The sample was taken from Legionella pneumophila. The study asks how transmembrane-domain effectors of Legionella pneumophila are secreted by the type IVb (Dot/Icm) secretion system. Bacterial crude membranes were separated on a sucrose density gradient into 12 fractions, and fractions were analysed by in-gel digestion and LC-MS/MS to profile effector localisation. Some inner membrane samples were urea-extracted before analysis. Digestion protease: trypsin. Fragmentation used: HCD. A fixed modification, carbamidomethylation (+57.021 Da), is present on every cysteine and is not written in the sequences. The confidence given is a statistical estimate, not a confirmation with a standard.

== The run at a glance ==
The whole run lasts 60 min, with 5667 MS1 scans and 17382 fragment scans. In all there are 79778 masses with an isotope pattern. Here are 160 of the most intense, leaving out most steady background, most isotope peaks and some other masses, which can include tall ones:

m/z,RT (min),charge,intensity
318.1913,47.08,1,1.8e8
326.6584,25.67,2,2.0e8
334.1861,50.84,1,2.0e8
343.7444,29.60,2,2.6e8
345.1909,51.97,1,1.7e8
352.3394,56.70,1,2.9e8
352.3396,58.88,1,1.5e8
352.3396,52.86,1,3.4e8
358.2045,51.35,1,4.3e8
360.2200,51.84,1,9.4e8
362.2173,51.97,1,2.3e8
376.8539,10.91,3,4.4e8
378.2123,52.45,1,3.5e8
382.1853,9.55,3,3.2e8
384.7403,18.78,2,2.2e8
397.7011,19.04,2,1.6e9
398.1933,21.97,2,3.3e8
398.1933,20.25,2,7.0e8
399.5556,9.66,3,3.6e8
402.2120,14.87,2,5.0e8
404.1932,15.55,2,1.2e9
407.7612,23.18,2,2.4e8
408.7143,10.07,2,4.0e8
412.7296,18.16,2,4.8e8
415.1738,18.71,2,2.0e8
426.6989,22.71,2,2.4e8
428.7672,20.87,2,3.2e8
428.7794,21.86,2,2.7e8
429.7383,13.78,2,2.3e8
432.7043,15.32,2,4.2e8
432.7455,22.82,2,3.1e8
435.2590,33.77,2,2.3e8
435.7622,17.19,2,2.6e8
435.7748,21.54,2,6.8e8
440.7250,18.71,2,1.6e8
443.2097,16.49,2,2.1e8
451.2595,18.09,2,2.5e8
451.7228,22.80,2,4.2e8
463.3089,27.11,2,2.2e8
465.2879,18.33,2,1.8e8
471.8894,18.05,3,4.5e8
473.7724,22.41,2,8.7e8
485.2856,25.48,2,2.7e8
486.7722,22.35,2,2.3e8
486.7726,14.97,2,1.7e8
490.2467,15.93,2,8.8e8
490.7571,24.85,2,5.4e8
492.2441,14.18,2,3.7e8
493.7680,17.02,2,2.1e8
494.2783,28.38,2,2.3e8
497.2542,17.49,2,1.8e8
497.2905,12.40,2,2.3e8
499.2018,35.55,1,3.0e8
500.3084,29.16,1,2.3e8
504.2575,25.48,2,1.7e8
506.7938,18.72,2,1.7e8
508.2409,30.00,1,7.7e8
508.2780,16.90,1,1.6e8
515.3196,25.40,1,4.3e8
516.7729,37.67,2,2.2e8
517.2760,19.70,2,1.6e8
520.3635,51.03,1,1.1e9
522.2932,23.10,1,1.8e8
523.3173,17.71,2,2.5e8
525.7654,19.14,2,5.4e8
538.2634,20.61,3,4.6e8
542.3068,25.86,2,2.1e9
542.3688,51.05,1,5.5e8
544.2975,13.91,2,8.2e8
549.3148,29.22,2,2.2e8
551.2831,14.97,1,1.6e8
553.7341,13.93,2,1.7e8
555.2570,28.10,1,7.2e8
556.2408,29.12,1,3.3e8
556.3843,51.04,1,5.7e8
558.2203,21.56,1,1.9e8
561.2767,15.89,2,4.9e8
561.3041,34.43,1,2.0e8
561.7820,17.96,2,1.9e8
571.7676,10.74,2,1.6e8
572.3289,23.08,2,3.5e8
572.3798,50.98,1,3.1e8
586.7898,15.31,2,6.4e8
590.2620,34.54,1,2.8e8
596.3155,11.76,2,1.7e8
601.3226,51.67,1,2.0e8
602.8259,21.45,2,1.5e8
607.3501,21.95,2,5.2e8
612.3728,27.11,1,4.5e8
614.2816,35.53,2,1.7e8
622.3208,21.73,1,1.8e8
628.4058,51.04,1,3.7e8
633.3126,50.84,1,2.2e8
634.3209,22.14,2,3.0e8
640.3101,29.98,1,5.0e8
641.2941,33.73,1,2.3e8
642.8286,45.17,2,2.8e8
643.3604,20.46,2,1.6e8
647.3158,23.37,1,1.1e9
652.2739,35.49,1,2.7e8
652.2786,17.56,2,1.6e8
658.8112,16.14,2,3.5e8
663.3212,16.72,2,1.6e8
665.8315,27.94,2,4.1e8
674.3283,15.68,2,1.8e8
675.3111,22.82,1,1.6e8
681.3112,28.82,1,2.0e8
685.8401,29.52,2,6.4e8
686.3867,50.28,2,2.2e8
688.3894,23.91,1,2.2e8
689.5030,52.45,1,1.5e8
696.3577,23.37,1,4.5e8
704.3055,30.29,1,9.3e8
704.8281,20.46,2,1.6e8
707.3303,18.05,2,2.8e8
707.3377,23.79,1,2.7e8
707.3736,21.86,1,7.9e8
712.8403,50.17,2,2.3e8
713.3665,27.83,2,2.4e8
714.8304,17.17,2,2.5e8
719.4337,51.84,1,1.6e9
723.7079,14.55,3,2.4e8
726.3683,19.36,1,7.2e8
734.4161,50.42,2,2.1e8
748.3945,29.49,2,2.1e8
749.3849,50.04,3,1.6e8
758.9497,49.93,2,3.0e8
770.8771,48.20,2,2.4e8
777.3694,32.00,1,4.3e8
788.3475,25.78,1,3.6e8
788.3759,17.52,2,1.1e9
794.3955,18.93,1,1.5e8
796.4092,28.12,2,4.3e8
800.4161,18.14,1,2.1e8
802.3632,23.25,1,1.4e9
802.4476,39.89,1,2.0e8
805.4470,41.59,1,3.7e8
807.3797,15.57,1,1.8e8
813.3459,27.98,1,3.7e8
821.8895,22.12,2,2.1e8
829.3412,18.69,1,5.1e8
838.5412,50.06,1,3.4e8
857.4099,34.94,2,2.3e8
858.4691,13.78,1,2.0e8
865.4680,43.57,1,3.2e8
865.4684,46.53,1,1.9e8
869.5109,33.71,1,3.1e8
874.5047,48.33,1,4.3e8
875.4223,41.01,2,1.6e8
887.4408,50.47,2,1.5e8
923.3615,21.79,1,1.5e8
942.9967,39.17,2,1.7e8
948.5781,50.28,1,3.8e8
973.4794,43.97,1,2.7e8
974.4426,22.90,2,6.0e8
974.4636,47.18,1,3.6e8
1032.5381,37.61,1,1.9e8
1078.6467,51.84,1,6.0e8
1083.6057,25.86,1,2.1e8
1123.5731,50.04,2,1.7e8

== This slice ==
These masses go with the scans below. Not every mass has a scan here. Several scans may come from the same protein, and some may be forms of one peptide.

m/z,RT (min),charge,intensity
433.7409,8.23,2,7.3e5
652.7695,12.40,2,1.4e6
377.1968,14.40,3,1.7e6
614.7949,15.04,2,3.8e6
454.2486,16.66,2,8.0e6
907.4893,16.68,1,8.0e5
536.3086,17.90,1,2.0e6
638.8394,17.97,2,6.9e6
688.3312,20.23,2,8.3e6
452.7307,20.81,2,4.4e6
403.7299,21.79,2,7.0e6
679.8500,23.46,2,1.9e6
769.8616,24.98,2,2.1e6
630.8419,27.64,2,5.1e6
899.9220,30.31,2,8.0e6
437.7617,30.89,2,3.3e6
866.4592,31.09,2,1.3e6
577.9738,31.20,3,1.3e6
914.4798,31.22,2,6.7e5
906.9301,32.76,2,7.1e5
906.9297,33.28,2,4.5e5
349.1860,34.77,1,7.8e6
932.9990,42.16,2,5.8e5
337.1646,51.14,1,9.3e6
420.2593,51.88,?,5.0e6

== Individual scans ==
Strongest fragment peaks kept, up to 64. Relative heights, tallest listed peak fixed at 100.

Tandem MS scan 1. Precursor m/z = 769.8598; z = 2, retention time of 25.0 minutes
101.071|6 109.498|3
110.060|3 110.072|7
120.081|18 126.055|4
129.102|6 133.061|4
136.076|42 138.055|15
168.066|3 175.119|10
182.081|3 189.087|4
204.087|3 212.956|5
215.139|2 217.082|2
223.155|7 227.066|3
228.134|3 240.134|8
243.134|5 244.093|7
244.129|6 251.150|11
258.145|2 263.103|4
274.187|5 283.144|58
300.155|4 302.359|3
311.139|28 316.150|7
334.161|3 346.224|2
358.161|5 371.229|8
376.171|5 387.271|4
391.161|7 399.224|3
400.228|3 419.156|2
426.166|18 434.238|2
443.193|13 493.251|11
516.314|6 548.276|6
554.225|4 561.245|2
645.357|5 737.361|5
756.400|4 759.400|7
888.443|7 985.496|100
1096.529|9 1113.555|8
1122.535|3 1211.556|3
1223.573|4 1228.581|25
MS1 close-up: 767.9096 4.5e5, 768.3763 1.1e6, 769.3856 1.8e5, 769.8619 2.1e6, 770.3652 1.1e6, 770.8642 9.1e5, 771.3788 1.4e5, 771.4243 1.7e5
Peak assignments: 175.12 [y1 +R], 274.19 [y2 +V], 387.27 [y3 +I], 516.31 [y4 +E], 645.36 [y5 +E], 759.40 [y6 +N], 888.44 [y7 +E], 985.50 [y8 +P], 493.25 [y8++], 1113.56 [y9 +Q], 1228.58 [y10 +D], 311.14 [b2 +YF], 426.17 [b3 +D], 554.23 [b4 +Q], 1096.53 [y9-NH3], 548.28 [y9-H2O++], 1211.56 [y10-NH3], 283.14 [a2], 215.14 [int. EI-CO], 243.13 [int. EI], 244.09 [int. DQ], 263.10 [int. FD], 391.16 [int. FDQ], 101.07 [Q immonium], 120.08 [F immonium], 136.08 [Y immonium]
Peptide matches:
1) YFDQPENEEIVR [99%]
Source protein: NADH-quinone oxidoreductase subunit N (nuoN, A0AAN5T016)

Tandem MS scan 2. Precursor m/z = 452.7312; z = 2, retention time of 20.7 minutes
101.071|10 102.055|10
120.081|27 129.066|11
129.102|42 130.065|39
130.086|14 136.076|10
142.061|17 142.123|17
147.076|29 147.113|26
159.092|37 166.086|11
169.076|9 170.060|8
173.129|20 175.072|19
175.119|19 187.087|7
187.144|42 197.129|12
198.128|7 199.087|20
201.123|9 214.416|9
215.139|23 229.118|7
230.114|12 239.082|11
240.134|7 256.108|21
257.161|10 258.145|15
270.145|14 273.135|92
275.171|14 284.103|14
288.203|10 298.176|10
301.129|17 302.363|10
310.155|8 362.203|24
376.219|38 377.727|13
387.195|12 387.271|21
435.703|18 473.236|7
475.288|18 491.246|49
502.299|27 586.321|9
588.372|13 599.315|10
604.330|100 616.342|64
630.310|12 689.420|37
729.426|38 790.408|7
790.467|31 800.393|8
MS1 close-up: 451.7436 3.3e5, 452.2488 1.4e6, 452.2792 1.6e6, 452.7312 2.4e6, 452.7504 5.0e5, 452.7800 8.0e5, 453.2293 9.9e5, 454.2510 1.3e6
Peak assignments: 147.11 [y1 +K], 275.17 [y2 +Q], 376.22 [y3 +T], 491.25 [y4 +D], 604.33 [y5 +L], 790.41 [y6 +W], 301.13 [b2 +NW], 129.10 [y1-H2O], 130.09 [y1-NH3], 257.16 [y2-H2O], 258.15 [y2-NH3], 473.24 [y4-H2O], 586.32 [y5-H2O], 387.20 [y6-NH3++], 284.10 [b2-NH3], 273.14 [a2], 101.07 [Q immonium], 159.09 [W immonium]
Peptide matches:
1) NWLDTQK [99%]
Source protein: Lpg2637 family Dot/Icm T4SS effector (JBJ86_00670, A0AAN5PGJ0)

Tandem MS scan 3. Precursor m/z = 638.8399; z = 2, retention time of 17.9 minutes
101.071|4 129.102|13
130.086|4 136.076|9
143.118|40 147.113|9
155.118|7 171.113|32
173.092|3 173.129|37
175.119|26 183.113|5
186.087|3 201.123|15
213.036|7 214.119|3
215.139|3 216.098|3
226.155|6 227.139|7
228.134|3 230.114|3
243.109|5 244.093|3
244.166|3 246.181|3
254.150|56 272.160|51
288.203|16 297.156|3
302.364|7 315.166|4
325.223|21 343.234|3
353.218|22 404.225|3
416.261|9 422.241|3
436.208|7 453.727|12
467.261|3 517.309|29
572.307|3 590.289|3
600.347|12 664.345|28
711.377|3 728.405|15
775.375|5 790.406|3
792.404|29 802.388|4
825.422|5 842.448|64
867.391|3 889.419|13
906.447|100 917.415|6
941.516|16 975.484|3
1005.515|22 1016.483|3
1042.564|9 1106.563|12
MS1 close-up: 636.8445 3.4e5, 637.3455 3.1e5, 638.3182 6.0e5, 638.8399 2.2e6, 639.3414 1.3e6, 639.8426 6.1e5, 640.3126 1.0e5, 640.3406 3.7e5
Peak assignments: 175.12 [y1 +R], 288.20 [y2 +L], 416.26 [y3 +Q], 517.31 [y4 +T], 664.35 [y5 +M(ox)], 792.40 [y6 +Q], 906.45 [y7 +N], 453.73 [y7++], 1005.52 [y8 +V], 1106.56 [y9 +T], 171.11 [b2 +GL], 272.16 [b3 +T], 600.35 [y5-CH4SO], 728.41 [y6-CH4SO], 775.38 [y6-NH3], 842.45 [y7-CH4SO], 889.42 [y7-NH3], 941.52 [y8-CH4SO], 1042.56 [y9-CH4SO], 254.15 [b3-H2O], 353.22 [b4-H2O], 467.26 [b5-H2O], 143.12 [a2], 244.17 [a3], 173.13 [int. TV-CO], 183.11 [int. TV-H2O], 201.12 [int. TV], 214.12 [int. VN], 215.14 [int. LT], 230.11 [int. TQ], 243.11 [int. NQ], 297.16 [int. TVN-H2O], 315.17 [int. TVN], 101.07 [Q immonium]
Peptide matches:
1) GLTVNQM(ox)TQLR [99%]
Source protein: Large ribosomal subunit protein uL10 (rplJ, Q5ZYQ2)

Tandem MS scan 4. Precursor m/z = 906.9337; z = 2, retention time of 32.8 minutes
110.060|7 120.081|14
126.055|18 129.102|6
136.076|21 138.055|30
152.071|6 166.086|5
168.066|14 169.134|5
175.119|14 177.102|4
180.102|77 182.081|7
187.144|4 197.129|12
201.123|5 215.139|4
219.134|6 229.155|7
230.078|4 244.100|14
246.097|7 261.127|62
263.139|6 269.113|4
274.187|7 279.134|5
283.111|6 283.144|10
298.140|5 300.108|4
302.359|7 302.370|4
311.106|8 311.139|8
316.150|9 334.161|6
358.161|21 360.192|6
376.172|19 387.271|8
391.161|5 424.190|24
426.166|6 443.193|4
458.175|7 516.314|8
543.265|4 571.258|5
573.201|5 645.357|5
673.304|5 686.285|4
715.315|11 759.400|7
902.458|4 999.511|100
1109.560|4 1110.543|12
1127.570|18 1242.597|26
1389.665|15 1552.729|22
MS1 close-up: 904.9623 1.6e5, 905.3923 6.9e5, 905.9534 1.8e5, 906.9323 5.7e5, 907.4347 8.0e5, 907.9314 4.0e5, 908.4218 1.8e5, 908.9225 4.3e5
Peak assignments: nothing assigned
Peptide matches: no peptide assigned

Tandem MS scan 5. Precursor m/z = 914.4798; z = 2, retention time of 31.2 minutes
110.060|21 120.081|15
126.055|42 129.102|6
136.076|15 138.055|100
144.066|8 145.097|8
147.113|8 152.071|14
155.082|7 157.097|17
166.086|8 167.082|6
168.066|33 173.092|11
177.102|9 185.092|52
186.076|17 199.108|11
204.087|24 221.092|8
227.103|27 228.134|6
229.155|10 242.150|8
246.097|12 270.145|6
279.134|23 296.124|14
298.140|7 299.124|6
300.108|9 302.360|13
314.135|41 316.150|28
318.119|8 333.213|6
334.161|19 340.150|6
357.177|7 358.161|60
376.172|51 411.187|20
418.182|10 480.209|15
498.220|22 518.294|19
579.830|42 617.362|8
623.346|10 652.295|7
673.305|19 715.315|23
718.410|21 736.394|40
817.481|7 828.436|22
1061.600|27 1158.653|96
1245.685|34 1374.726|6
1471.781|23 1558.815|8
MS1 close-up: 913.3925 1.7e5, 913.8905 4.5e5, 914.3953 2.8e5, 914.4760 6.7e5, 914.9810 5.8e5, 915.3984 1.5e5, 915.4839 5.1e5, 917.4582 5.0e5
Peak assignments: 147.11 [y1 +K], 333.21 [y3 +SV], 518.29 [y5 +GQ], 617.36 [y6 +V], 718.41 [y7 +T], 817.48 [y8 +V], 1061.60 [y10 +PF], 1158.65 [y11 +P], 579.83 [y11++], 1245.69 [y12 +S], 623.35 [y12++], 1374.73 [y13 +E], 1471.78 [y14 +P], 736.39 [y14++], 1558.82 [y15 +S], 828.44 [y16++ +P], 173.09 [b2 +TA], 270.15 [b3 +P], 357.18 [b4 +S], 129.10 [y1-H2O], 229.16 [y2-NH3], 155.08 [b2-H2O], 652.30 [b7-H2O], 145.10 [a2], 242.15 [a3], 296.12 [int. SPE-H2O], 314.14 [int. SPE], 411.19 [int. PSPE], 498.22 [int. PSPES], 120.08 [F immonium]
Peptide matches:
1) TAPSPESPPFVTVGQSVK [99%]
Source protein: Biotin carboxyl carrier protein of acetyl-CoA carboxylase (JBJ86_08630, A0AAN5PHR1)

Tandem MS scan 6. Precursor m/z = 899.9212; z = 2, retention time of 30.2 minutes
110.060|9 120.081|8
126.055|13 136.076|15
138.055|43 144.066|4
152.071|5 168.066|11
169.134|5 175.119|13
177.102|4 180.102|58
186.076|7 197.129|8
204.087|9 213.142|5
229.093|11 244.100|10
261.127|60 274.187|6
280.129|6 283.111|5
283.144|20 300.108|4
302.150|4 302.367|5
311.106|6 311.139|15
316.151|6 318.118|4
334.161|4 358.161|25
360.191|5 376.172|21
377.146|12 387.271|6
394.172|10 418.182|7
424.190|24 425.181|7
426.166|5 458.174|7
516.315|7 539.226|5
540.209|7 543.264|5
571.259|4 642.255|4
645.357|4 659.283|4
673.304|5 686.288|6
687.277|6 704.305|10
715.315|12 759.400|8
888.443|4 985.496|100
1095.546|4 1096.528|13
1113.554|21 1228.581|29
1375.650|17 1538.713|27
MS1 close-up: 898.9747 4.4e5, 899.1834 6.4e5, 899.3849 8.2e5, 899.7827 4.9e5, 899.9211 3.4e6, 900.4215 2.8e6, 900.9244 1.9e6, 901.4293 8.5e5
Against scan 1, the neutral mass is about 260.12 Da heavier. Shared peaks include that scan's y3, y4, y5, y6, y7, y8, y9 and y10. Moved by the same mass: scan 1's b2 to 571.26 (b4 here), b3 to 686.29 (b5 here).
Peak assignments: 175.12 [y1 +R], 274.19 [y2 +V], 387.27 [y3 +I], 516.32 [y4 +E], 645.36 [y5 +E], 759.40 [y6 +N], 888.44 [y7 +E], 985.50 [y8 +P], 1113.55 [y9 +Q], 1228.58 [y10 +D], 1375.65 [y11 +F], 1538.71 [y12 +Y], 261.13 [b2 +IM(ox)], 424.19 [b3 +Y], 571.26 [b4 +F], 686.29 [b5 +D], 1095.55 [y9-H2O], 1096.53 [y9-NH3], 197.13 [b2-CH4SO], 360.19 [b3-CH4SO], 543.26 [a4], 283.11 [int. M(ox)Y-CO], 283.14 [int. YF-CO], 311.11 [int. M(ox)Y], 311.14 [int. YF], 426.17 [int. YFD], 458.17 [int. M(ox)YF], 120.08 [F immonium], 136.08 [Y immonium]
Peptide matches:
1) IM(ox)YFDQPENEEIVR [99%]
Source protein: NADH-quinone oxidoreductase subunit N (nuoN, A0AAN5T016)

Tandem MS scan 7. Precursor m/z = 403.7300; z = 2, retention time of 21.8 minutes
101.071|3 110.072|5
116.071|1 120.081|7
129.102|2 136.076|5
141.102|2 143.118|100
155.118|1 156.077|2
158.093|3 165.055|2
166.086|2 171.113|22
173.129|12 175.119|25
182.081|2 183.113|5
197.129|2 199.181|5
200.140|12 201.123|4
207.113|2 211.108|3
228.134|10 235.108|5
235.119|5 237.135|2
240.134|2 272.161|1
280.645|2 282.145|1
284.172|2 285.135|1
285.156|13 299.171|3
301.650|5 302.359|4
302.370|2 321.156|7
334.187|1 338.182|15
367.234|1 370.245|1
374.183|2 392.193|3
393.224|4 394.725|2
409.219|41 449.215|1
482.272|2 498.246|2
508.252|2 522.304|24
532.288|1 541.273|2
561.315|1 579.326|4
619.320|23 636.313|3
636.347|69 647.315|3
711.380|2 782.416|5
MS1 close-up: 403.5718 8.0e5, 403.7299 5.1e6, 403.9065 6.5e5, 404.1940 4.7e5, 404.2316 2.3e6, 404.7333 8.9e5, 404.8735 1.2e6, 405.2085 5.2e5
Peak assignments: 175.12 [y1 +R], 338.18 [y2 +Y], 409.22 [y3 +A], 522.30 [y4 +L], 636.35 [y5 +N], 171.11 [b2 +GL], 285.16 [b3 +N], 158.09 [y1-NH3], 321.16 [y2-NH3], 392.19 [y3-NH3], 619.32 [y5-NH3], 143.12 [a2], 394.73 [precursor-H2O++], 200.14 [int. LN-CO], 207.11 [int. AY-CO], 228.13 [int. LN], 235.11 [int. AY], 299.17 [int. NLA], 136.08 [Y immonium]
Peptide matches:
1) GLNLAYR [98%]
Source protein: Lpg2637 family Dot/Icm T4SS effector (JBJ86_00670, A0AAN5PGJ0)

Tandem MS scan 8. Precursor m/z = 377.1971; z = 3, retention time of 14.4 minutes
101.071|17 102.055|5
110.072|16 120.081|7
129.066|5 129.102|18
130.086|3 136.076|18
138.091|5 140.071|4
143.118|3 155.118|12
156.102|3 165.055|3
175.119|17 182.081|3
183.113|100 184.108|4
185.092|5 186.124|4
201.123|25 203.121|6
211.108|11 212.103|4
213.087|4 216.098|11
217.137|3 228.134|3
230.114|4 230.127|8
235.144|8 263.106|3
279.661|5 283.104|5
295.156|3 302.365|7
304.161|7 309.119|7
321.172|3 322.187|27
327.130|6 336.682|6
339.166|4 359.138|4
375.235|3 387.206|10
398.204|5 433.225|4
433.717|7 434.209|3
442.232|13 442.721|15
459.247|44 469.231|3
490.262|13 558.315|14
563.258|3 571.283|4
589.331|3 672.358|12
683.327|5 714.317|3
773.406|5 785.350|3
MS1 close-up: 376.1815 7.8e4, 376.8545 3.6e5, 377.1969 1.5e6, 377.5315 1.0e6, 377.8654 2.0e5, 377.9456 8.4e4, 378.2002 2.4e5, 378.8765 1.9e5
Peak assignments: 175.12 [y1 +R], 322.19 [y2 +F], 459.25 [y3 +H], 230.13 [y3++], 558.32 [y4 +V], 279.66 [y4++], 672.36 [y5 +N], 336.68 [y5++], 773.41 [y6 +T], 387.21 [y6++], 442.23 [y7-H2O++], 442.72 [y7-NH3++], 211.11 [b2-H2O], 339.17 [b3-H2O], 469.23 [b8-H2O++], 102.06 [a1], 201.12 [a2], 212.10 [int. QT-H2O], 216.10 [int. TN], 228.13 [int. VQ], 230.11 [int. QT], 101.07 [Q immonium], 110.07 [H immonium], 120.08 [F immonium]
Peptide matches:
1) EVQTNVHFR [99%]
Source protein: Lpg2637 family Dot/Icm T4SS effector (JBJ86_00670, A0AAN5PGJ0)

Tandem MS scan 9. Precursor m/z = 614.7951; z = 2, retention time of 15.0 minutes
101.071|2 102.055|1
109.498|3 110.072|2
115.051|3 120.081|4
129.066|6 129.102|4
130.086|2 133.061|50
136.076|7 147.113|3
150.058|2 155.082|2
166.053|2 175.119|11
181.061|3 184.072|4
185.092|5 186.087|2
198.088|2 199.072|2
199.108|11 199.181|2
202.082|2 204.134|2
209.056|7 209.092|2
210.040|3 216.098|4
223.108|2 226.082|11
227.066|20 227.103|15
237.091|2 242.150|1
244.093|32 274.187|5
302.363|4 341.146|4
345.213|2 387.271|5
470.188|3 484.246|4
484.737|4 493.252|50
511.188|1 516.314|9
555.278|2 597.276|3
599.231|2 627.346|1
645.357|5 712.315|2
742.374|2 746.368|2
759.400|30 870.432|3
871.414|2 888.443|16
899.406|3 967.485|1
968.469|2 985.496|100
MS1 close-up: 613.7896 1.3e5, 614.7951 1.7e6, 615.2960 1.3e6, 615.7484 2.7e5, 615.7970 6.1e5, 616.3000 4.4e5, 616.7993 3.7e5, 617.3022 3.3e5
Compared with scan 1, this peptide measures about 310.13 Da lighter. The peaks in common include scan 1's y2, y3, y4, y5, y6, y7, y8 and y8++. Shifted by that mass: that scan's b4 to 244.09 (b2 here).
Peak assignments: 175.12 [y1 +R], 274.19 [y2 +V], 387.27 [y3 +I], 516.31 [y4 +E], 645.36 [y5 +E], 759.40 [y6 +N], 888.44 [y7 +E], 985.50 [y8 +P], 493.25 [y8++], 244.09 [b2 +DQ], 341.15 [b3 +P], 470.19 [b4 +E], 627.35 [y5-H2O], 742.37 [y6-NH3], 870.43 [y7-H2O], 871.41 [y7-NH3], 967.49 [y8-H2O], 968.47 [y8-NH3], 484.25 [y8-H2O++], 484.74 [y8-NH3++], 226.08 [b2-H2O], 227.07 [b2-NH3], 216.10 [a2], 199.11 [int. PE-CO], 209.09 [int. PE-H2O], 227.10 [int. PE], 599.23 [int. PENEE], 712.32 [int. PENEEI], 101.07 [Q immonium], 102.06 [E immonium]
Peptide matches:
1) DQPENEEIVR [99%]
Source protein: NADH-quinone oxidoreductase subunit N (nuoN, A0AAN5T016)

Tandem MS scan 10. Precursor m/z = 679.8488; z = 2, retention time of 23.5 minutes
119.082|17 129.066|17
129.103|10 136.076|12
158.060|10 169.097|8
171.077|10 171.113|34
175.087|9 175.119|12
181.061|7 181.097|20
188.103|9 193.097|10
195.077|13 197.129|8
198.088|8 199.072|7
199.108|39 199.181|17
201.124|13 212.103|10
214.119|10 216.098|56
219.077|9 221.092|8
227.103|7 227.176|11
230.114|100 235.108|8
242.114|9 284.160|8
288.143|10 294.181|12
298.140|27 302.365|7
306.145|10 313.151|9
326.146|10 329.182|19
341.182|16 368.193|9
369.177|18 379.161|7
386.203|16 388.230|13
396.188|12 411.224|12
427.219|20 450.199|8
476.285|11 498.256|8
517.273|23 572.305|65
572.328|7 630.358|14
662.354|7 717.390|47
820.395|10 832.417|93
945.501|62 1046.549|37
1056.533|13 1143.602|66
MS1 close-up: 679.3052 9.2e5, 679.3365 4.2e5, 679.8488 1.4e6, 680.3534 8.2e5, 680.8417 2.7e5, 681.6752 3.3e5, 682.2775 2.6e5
Peak assignments: 175.12 [y1 +R], 388.23 [y3 +VN], 517.27 [y4 +E], 630.36 [y5 +I], 717.39 [y6 +S], 832.42 [y7 +D], 945.50 [y8 +I], 1046.55 [y9 +T], 1143.60 [y10 +P], 572.31 [y10++], 216.10 [b2 +TN], 313.15 [b3 +P], 198.09 [b2-H2O], 199.07 [b2-NH3], 396.19 [b4-H2O], 188.10 [a2], 171.11 [int. PT-CO], 181.10 [int. PT-H2O], 199.11 [int. PT], 201.12 [int. SI], 212.10 [int. NP], 214.12 [int. VN], 427.22 [int. PTID]
Peptide matches:
1) TNPTIDSIEVNR [99%]
Source protein: Lpg2637 family Dot/Icm T4SS effector (JBJ86_00670, A0AAN5PGJ0)

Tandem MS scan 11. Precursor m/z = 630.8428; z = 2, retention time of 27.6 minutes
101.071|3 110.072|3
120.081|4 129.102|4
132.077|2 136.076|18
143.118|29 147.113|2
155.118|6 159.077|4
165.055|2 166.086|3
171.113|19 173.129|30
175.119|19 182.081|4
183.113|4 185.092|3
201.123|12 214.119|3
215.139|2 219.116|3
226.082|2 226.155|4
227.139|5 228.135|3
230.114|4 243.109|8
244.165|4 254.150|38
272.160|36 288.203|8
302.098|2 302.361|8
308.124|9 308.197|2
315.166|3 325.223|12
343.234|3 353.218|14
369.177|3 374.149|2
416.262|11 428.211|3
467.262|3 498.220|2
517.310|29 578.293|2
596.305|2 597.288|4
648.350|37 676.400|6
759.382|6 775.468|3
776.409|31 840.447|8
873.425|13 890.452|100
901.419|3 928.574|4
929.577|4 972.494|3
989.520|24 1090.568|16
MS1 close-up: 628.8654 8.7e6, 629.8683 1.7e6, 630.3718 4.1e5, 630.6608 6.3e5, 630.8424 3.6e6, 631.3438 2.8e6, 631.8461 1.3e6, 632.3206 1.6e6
Compared with scan 3, the neutral mass is about 15.99 Da lighter. The peaks in common include scan 3's b2, b3, y1, y2, y3 and y4. Moved by the same mass: that scan's y5 to 648.35, y6 to 776.41, y7 to 890.45, y8 to 989.52, y9 to 1090.57.
Peak assignments: 175.12 [y1 +R], 288.20 [y2 +L], 416.26 [y3 +Q], 517.31 [y4 +T], 648.35 [y5 +M], 776.41 [y6 +Q], 890.45 [y7 +N], 989.52 [y8 +V], 1090.57 [y9 +T], 171.11 [b2 +GL], 272.16 [b3 +T], 759.38 [y6-NH3], 873.43 [y7-NH3], 972.49 [y8-NH3], 254.15 [b3-H2O], 353.22 [b4-H2O], 467.26 [b5-H2O], 596.31 [b6-NH3], 143.12 [a2], 244.17 [a3], 173.13 [int. TV-CO], 183.11 [int. TV-H2O], 201.12 [int. TV], 214.12 [int. VN], 215.14 [int. LT], 230.11 [int. TQ], 243.11 [int. NQ], 315.17 [int. TVN], 374.15 [int. NQM], 101.07 [Q immonium]
Peptide matches:
1) GLTVNQMTQLR [99%]
Source protein: Large ribosomal subunit protein uL10 (rplJ, Q5ZYQ2)

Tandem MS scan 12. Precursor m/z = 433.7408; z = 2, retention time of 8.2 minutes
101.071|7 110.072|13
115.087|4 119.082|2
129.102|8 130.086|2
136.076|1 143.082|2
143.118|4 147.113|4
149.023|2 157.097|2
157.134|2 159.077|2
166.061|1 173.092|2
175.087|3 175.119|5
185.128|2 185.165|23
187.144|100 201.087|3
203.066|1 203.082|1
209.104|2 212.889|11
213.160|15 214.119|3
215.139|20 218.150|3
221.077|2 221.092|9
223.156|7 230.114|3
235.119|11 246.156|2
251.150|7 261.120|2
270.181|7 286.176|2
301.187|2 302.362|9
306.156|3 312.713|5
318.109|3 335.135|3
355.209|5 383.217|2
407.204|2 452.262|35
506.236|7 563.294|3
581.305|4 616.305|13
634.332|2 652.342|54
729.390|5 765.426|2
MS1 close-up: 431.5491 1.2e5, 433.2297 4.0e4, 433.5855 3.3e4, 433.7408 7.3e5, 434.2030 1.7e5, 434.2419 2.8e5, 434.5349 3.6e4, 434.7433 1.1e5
Peak assignments: 147.11 [y1 +K], 218.15 [y2 +A], 355.21 [y3 +H], 452.26 [y4 +P], 581.31 [y5 +E], 652.34 [y6 +A], 765.43 [y7 +L], 383.22 [y7++], 215.14 [b2 +TL], 286.18 [b3 +A], 129.10 [y1-H2O], 130.09 [y1-NH3], 563.29 [y5-H2O], 634.33 [y6-H2O], 187.14 [a2], 157.13 [int. LA-CO], 173.09 [int. AE-CO], 185.13 [int. LA], 201.09 [int. AE], 209.10 [int. HA], 235.12 [int. PH], 306.16 [int. PHA], 110.07 [H immonium]
Peptide matches:
1) TLAEPHAK [99%]
Source protein: Large ribosomal subunit protein uL10 (rplJ, Q5ZYQ2)

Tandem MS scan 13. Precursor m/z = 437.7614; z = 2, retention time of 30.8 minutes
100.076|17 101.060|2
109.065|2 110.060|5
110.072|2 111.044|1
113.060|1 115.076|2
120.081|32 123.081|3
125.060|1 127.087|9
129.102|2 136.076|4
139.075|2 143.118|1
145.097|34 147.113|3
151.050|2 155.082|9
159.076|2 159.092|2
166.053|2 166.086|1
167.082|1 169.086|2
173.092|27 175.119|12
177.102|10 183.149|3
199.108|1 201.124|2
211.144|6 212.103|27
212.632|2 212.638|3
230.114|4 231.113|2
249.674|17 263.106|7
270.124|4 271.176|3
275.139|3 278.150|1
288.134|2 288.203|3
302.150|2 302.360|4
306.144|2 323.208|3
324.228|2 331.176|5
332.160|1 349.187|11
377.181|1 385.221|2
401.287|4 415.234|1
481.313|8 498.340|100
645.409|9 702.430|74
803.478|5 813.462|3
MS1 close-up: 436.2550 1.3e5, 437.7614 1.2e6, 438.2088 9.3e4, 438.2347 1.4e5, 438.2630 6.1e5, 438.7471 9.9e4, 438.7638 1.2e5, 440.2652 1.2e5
Peak assignments: 175.12 [y1 +R], 288.20 [y2 +I], 401.29 [y3 +L], 498.34 [y4 +P], 249.67 [y4++], 645.41 [y5 +F], 323.21 [y5++], 702.43 [y6 +G], 803.48 [y7 +T], 173.09 [b2 +AT], 230.11 [b3 +G], 377.18 [b4 +F], 271.18 [y2-NH3], 481.31 [y4-NH3], 155.08 [b2-H2O], 212.10 [b3-H2O], 145.10 [a2], 349.19 [a4], 159.08 [int. TG], 183.15 [int. PL-CO], 211.14 [int. PL], 288.13 [int. TGF-H2O], 302.15 [int. GFP], 306.14 [int. TGF], 324.23 [int. PLI], 415.23 [int. GFPL], 120.08 [F immonium]
Peptide matches:
1) ATGFPLIR [99%]
Source protein: Lpg2637 family Dot/Icm T4SS effector (JBJ86_00670, A0AAN5PGJ0)

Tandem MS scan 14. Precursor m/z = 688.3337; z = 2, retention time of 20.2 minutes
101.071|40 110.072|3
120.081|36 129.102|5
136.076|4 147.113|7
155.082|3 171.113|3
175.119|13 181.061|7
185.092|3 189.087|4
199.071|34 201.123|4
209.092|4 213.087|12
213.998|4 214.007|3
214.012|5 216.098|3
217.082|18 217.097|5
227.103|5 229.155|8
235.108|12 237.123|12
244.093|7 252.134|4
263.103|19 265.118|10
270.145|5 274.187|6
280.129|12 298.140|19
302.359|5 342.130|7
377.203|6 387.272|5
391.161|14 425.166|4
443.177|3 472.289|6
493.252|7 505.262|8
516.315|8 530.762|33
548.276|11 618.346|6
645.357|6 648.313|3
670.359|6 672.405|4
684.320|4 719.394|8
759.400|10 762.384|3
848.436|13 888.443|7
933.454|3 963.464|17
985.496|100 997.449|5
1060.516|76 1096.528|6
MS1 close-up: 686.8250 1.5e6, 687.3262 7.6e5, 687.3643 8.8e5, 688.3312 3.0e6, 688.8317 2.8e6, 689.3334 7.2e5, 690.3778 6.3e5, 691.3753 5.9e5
Relative to scan 9, the neutral mass is about 147.08 Da heavier. Recurring here: scan 9's y2, y3, y4, y5, y6, y7, y8 and y8++. Shifted by that mass: that scan's b2 to 391.16 (b3 here).
Peak assignments: 175.12 [y1 +R], 274.19 [y2 +V], 387.27 [y3 +I], 516.32 [y4 +E], 645.36 [y5 +E], 759.40 [y6 +N], 888.44 [y7 +E], 985.50 [y8 +P], 493.25 [y8++], 263.10 [b2 +FD], 391.16 [b3 +Q], 1096.53 [y9-NH3], 548.28 [y9-H2O++], 235.11 [a2], 101.07 [Q immonium], 120.08 [F immonium]
Peptide matches:
1) FDQPENEEIVR [90%]
Source protein: NADH-quinone oxidoreductase subunit N (nuoN, A0AAN5T016)

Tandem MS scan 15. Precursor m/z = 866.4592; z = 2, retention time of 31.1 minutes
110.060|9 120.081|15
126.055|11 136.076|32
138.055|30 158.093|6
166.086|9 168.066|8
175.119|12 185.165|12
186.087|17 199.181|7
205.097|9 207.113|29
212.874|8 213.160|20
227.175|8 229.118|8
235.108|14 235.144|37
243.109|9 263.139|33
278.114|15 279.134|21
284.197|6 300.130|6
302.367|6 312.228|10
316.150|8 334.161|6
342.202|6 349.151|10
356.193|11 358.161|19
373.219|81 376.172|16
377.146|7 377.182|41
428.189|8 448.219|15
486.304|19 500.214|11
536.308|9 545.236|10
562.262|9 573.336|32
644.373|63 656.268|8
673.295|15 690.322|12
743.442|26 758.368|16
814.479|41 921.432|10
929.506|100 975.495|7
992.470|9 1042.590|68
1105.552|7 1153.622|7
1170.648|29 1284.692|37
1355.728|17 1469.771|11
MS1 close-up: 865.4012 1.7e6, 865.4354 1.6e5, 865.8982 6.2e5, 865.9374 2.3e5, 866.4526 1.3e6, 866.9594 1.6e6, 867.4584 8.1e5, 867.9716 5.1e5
Peak assignments: 175.12 [y1 +R], 373.22 [y3 +PT], 486.30 [y4 +L], 573.34 [y5 +S], 644.37 [y6 +A], 743.44 [y7 +V], 814.48 [y8 +A], 929.51 [y9 +D], 1042.59 [y10 +I], 1170.65 [y11 +Q], 1284.69 [y12 +N], 1355.73 [y13 +A], 1469.77 [y14 +N], 263.14 [b2 +VY], 377.18 [b3 +N], 448.22 [b4 +A], 562.26 [b5 +N], 690.32 [b6 +Q], 158.09 [y1-NH3], 356.19 [y3-NH3], 1153.62 [y11-NH3], 545.24 [b5-NH3], 673.30 [b6-NH3], 235.14 [a2], 186.09 [int. NA], 229.12 [int. ID], 243.11 [int. NQ], 278.11 [int. YN], 300.13 [int. NAN], 349.15 [int. YNA], 428.19 [int. NANQ], 136.08 [Y immonium]
Peptide matches:
1) VYNANQIDAVASLPTR [99%]
Source protein: Large ribosomal subunit protein uL10 (rplJ, Q5ZYQ2)

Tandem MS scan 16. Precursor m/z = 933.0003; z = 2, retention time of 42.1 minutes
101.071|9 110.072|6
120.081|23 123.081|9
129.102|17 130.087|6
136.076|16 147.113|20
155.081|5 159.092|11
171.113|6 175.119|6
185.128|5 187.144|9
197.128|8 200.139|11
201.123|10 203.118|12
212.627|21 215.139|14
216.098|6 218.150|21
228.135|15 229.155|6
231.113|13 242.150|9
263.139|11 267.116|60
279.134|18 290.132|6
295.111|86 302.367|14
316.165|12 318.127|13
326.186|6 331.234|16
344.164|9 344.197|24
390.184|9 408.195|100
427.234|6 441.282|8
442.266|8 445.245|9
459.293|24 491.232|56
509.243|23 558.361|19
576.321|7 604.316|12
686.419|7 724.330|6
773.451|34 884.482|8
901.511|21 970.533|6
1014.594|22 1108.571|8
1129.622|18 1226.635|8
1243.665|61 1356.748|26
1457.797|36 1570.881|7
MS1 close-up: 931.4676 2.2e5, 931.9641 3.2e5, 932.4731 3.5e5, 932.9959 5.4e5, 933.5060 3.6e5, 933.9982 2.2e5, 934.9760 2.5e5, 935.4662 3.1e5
Peak assignments: 147.11 [y1 +K], 218.15 [y2 +A], 331.23 [y3 +L], 459.29 [y4 +Q], 558.36 [y5 +V], 686.42 [y6 +Q], 773.45 [y7 +S], 901.51 [y8 +Q], 1014.59 [y9 +L], 1129.62 [y10 +D], 1243.67 [y11 +N], 1356.75 [y12 +I], 1457.80 [y13 +T], 1570.88 [y14 +L], 295.11 [b2 +M(ox)F], 408.20 [b3 +L], 509.24 [b4 +T], 129.10 [y1-H2O], 130.09 [y1-NH3], 200.14 [y2-H2O], 201.12 [y2-NH3], 441.28 [y4-H2O], 442.27 [y4-NH3], 884.48 [y8-NH3], 1226.64 [y11-NH3], 231.11 [b2-CH4SO], 344.20 [b3-CH4SO], 390.18 [b3-H2O], 445.25 [b4-CH4SO], 491.23 [b4-H2O], 604.32 [b5-H2O], 267.12 [a2], 185.13 [int. LA], 187.14 [int. LT-CO], 197.13 [int. LT-H2O], 215.14 [int. LT], 216.10 [int. QS], 228.14 [int. IN], 242.15 [int. LQ], 101.07 [Q immonium], 120.08 [F immonium]
Peptide matches:
1) M(ox)FLTINDLQSQVQLAK [99%]
Source protein: Lpg2637 family Dot/Icm T4SS effector (JBJ86_00670, A0AAN5PGJ0)

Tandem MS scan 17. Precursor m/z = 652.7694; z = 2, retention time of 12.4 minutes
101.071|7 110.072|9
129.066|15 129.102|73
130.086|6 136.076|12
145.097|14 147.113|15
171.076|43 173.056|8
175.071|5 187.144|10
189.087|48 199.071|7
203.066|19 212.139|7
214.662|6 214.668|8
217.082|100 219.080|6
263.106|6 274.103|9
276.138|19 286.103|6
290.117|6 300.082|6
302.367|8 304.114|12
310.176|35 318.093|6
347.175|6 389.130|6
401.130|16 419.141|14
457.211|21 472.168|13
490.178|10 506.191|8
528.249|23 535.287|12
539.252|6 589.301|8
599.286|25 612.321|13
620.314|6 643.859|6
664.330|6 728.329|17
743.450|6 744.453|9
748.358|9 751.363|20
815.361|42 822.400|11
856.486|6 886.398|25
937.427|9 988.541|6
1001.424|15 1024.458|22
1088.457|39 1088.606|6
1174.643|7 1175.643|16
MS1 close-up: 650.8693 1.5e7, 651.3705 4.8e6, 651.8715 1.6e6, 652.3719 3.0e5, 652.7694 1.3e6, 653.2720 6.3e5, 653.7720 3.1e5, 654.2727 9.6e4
Peak assignments: 310.18 [y2 +KY], 457.21 [y3 +M(ox)], 528.25 [y4 +A], 599.29 [y5 +A], 728.33 [y6 +E], 815.36 [y7 +S], 886.40 [y8 +A], 1001.42 [y9 +D], 1088.46 [y10 +S], 217.08 [b2 +TD], 304.11 [b3 +S], 419.14 [b4 +D], 490.18 [b5 +A], 535.29 [y5-CH4SO], 664.33 [y6-CH4SO], 751.36 [y7-CH4SO], 822.40 [y8-CH4SO], 937.43 [y9-CH4SO], 1024.46 [y10-CH4SO], 199.07 [b2-H2O], 286.10 [b3-H2O], 401.13 [b4-H2O], 472.17 [b5-H2O], 189.09 [a2], 175.07 [int. DS-CO], 203.07 [int. DS], 219.08 [int. AM(ox)], 274.10 [int. SDA], 276.14 [int. M(ox)K], 290.12 [int. AAM(ox)], 300.08 [int. DSD-H2O], 318.09 [int. DSD], 347.18 [int. AM(ox)K], 389.13 [int. DSDA], 136.08 [Y immonium]
Peptide matches:
1) TDSDASEAAM(ox)KY [99%]
Source protein: NADH-quinone oxidoreductase subunit N (nuoN, A0AAN5T016)

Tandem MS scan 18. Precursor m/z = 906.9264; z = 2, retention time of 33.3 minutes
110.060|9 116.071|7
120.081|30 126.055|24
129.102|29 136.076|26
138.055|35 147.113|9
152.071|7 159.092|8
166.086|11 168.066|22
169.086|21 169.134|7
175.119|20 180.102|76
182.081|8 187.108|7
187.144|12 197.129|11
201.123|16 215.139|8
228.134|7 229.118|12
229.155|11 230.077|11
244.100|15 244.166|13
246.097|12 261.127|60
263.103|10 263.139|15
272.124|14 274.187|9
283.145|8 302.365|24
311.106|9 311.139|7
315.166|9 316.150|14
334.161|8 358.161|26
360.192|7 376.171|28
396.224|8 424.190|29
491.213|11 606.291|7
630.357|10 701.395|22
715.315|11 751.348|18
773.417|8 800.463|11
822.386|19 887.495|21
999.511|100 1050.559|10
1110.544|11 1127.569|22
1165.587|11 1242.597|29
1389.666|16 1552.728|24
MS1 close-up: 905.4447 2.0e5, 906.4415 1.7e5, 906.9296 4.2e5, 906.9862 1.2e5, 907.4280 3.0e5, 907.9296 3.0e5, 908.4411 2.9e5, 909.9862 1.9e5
Peak assignments: nothing assigned
Peptide matches: none found

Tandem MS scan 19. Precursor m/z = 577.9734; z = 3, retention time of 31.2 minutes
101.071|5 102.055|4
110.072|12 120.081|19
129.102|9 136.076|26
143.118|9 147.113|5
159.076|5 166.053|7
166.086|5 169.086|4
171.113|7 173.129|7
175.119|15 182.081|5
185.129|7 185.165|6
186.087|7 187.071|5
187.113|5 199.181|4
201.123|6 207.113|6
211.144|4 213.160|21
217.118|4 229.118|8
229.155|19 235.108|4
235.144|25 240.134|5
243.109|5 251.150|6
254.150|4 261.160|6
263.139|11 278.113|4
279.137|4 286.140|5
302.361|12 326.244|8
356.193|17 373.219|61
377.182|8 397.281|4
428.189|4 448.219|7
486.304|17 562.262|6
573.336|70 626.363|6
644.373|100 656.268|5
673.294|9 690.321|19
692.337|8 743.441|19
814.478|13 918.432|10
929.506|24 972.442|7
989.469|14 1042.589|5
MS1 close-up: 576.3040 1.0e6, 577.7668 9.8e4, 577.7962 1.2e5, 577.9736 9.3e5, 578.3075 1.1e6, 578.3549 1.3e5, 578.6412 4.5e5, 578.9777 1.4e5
Same neutral mass as scan 15, in a different charge state and at about the same time. Shared peaks include that scan's y3, y4, y5, y6, y7, y8, y9 and y10.
Peak assignments: 175.12 [y1 +R], 373.22 [y3 +PT], 187.11 [y3++], 486.30 [y4 +L], 573.34 [y5 +S], 644.37 [y6 +A], 743.44 [y7 +V], 814.48 [y8 +A], 929.51 [y9 +D], 1042.59 [y10 +I], 263.14 [b2 +VY], 377.18 [b3 +N], 448.22 [b4 +A], 562.26 [b5 +N], 690.32 [b6 +Q], 918.43 [b8 +ID], 989.47 [b9 +A], 356.19 [y3-NH3], 626.36 [y6-H2O], 673.29 [b6-NH3], 972.44 [b9-NH3], 235.14 [a2], 143.12 [int. AV-CO], 159.08 [int. AS], 171.11 [int. AV], 173.13 [int. SL-CO], 186.09 [int. NA], 187.07 [int. DA], 201.12 [int. SL], 211.14 [int. LP], 229.12 [int. ID], 243.11 [int. NQ], 278.11 [int. YN], 286.14 [int. DAV], 428.19 [int. NANQ], 101.07 [Q immonium], 136.08 [Y immonium]
Peptide matches:
1) VYNANQIDAVASLPTR [99%]
Source protein: Large ribosomal subunit protein uL10 (rplJ, Q5ZYQ2)

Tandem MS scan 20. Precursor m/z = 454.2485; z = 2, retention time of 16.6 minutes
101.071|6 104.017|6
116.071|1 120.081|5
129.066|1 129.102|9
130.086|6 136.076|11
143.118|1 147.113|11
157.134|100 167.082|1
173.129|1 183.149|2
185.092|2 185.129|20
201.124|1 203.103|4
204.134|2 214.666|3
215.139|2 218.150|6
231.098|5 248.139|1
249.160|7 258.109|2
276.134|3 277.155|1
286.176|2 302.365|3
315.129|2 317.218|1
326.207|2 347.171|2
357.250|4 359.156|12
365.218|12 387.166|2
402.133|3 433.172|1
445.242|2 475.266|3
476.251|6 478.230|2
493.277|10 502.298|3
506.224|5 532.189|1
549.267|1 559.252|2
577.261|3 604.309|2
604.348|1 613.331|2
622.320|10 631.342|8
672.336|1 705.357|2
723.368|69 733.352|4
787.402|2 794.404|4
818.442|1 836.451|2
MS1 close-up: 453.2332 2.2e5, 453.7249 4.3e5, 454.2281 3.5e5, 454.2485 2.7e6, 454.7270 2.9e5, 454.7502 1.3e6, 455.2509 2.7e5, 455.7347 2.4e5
Peak assignments: 147.11 [y1 +K], 218.15 [y2 +A], 365.22 [y3 +F], 493.28 [y4 +Q], 622.32 [y5 +E], 723.37 [y6 +T], 836.45 [y7 +I], 185.13 [b2 +AI], 286.18 [b3 +T], 129.10 [y1-H2O], 130.09 [y1-NH3], 201.12 [y2-NH3], 475.27 [y4-H2O], 476.25 [y4-NH3], 604.31 [y5-H2O], 705.36 [y6-H2O], 818.44 [y7-H2O], 672.34 [b6-H2O], 157.13 [a2], 445.24 [precursor-H2O++], 203.10 [int. TE-CO], 215.14 [int. IT], 231.10 [int. TE], 248.14 [int. QF-CO], 258.11 [int. EQ], 276.13 [int. QF], 347.17 [int. QFA], 359.16 [int. TEQ], 506.22 [int. TEQF], 101.07 [Q immonium], 120.08 [F immonium]
Peptide matches:
1) AITEQFAK [99%]
Source protein: Lpg2637 family Dot/Icm T4SS effector (JBJ86_00670, A0AAN5PGJ0)

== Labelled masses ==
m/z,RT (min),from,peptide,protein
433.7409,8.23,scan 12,TLAEPHAK,rplJ
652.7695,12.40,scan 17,TDSDASEAAM(ox)KY,nuoN
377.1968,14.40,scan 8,EVQTNVHFR,Lpg2637 family Dot/Icm T4SS effector (A0AAN5PGJ0)
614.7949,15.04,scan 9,DQPENEEIVR,nuoN
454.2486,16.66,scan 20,AITEQFAK,Lpg2637 family Dot/Icm T4SS effector (A0AAN5PGJ0)
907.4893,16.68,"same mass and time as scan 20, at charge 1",AITEQFAK,Lpg2637 family Dot/Icm T4SS effector (A0AAN5PGJ0)
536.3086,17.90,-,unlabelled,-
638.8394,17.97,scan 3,GLTVNQM(ox)TQLR,rplJ
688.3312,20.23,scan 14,FDQPENEEIVR,nuoN
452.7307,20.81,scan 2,NWLDTQK,Lpg2637 family Dot/Icm T4SS effector (A0AAN5PGJ0)
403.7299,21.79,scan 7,GLNLAYR,Lpg2637 family Dot/Icm T4SS effector (A0AAN5PGJ0)
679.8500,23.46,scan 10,TNPTIDSIEVNR,Lpg2637 family Dot/Icm T4SS effector (A0AAN5PGJ0)
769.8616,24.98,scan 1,YFDQPENEEIVR,nuoN
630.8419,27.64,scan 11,GLTVNQMTQLR,rplJ
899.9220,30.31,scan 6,IM(ox)YFDQPENEEIVR,nuoN
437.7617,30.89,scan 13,ATGFPLIR,Lpg2637 family Dot/Icm T4SS effector (A0AAN5PGJ0)
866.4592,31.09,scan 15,VYNANQIDAVASLPTR,rplJ
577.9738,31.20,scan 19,VYNANQIDAVASLPTR,rplJ
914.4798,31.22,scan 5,TAPSPESPPFVTVGQSVK,Biotin carboxyl carrier protein of acetyl-CoA carboxylase (A0AAN5PHR1)
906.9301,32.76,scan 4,unlabelled,-
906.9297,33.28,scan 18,unlabelled,-
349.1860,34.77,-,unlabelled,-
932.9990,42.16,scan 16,M(ox)FLTINDLQSQVQLAK,Lpg2637 family Dot/Icm T4SS effector (A0AAN5PGJ0)
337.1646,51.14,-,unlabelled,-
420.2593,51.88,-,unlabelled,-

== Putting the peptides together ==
- Scans 1, 6, 9, 14 and 17: 5 peptides of NADH-quinone oxidoreductase subunit N (nuoN, A0AAN5T016). These scans cover residues 161-172 and 441-454 of its 490 residues.
- Scans 2, 7, 8, 10, 13, 16 and 20: 7 peptides of Lpg2637 family Dot/Icm T4SS effector (JBJ86_00670, A0AAN5PGJ0). These scans cover residues 1-16, 25-31, 60-67, 143-158, 269-280 and 285-292 of its 403 residues.
- Scans 3, 11, 12, 15 and 19: 3 peptides of Large ribosomal subunit protein uL10 (rplJ, Q5ZYQ2). These scans cover residues 32-42, 117-132 and 153-160 of its 177 residues.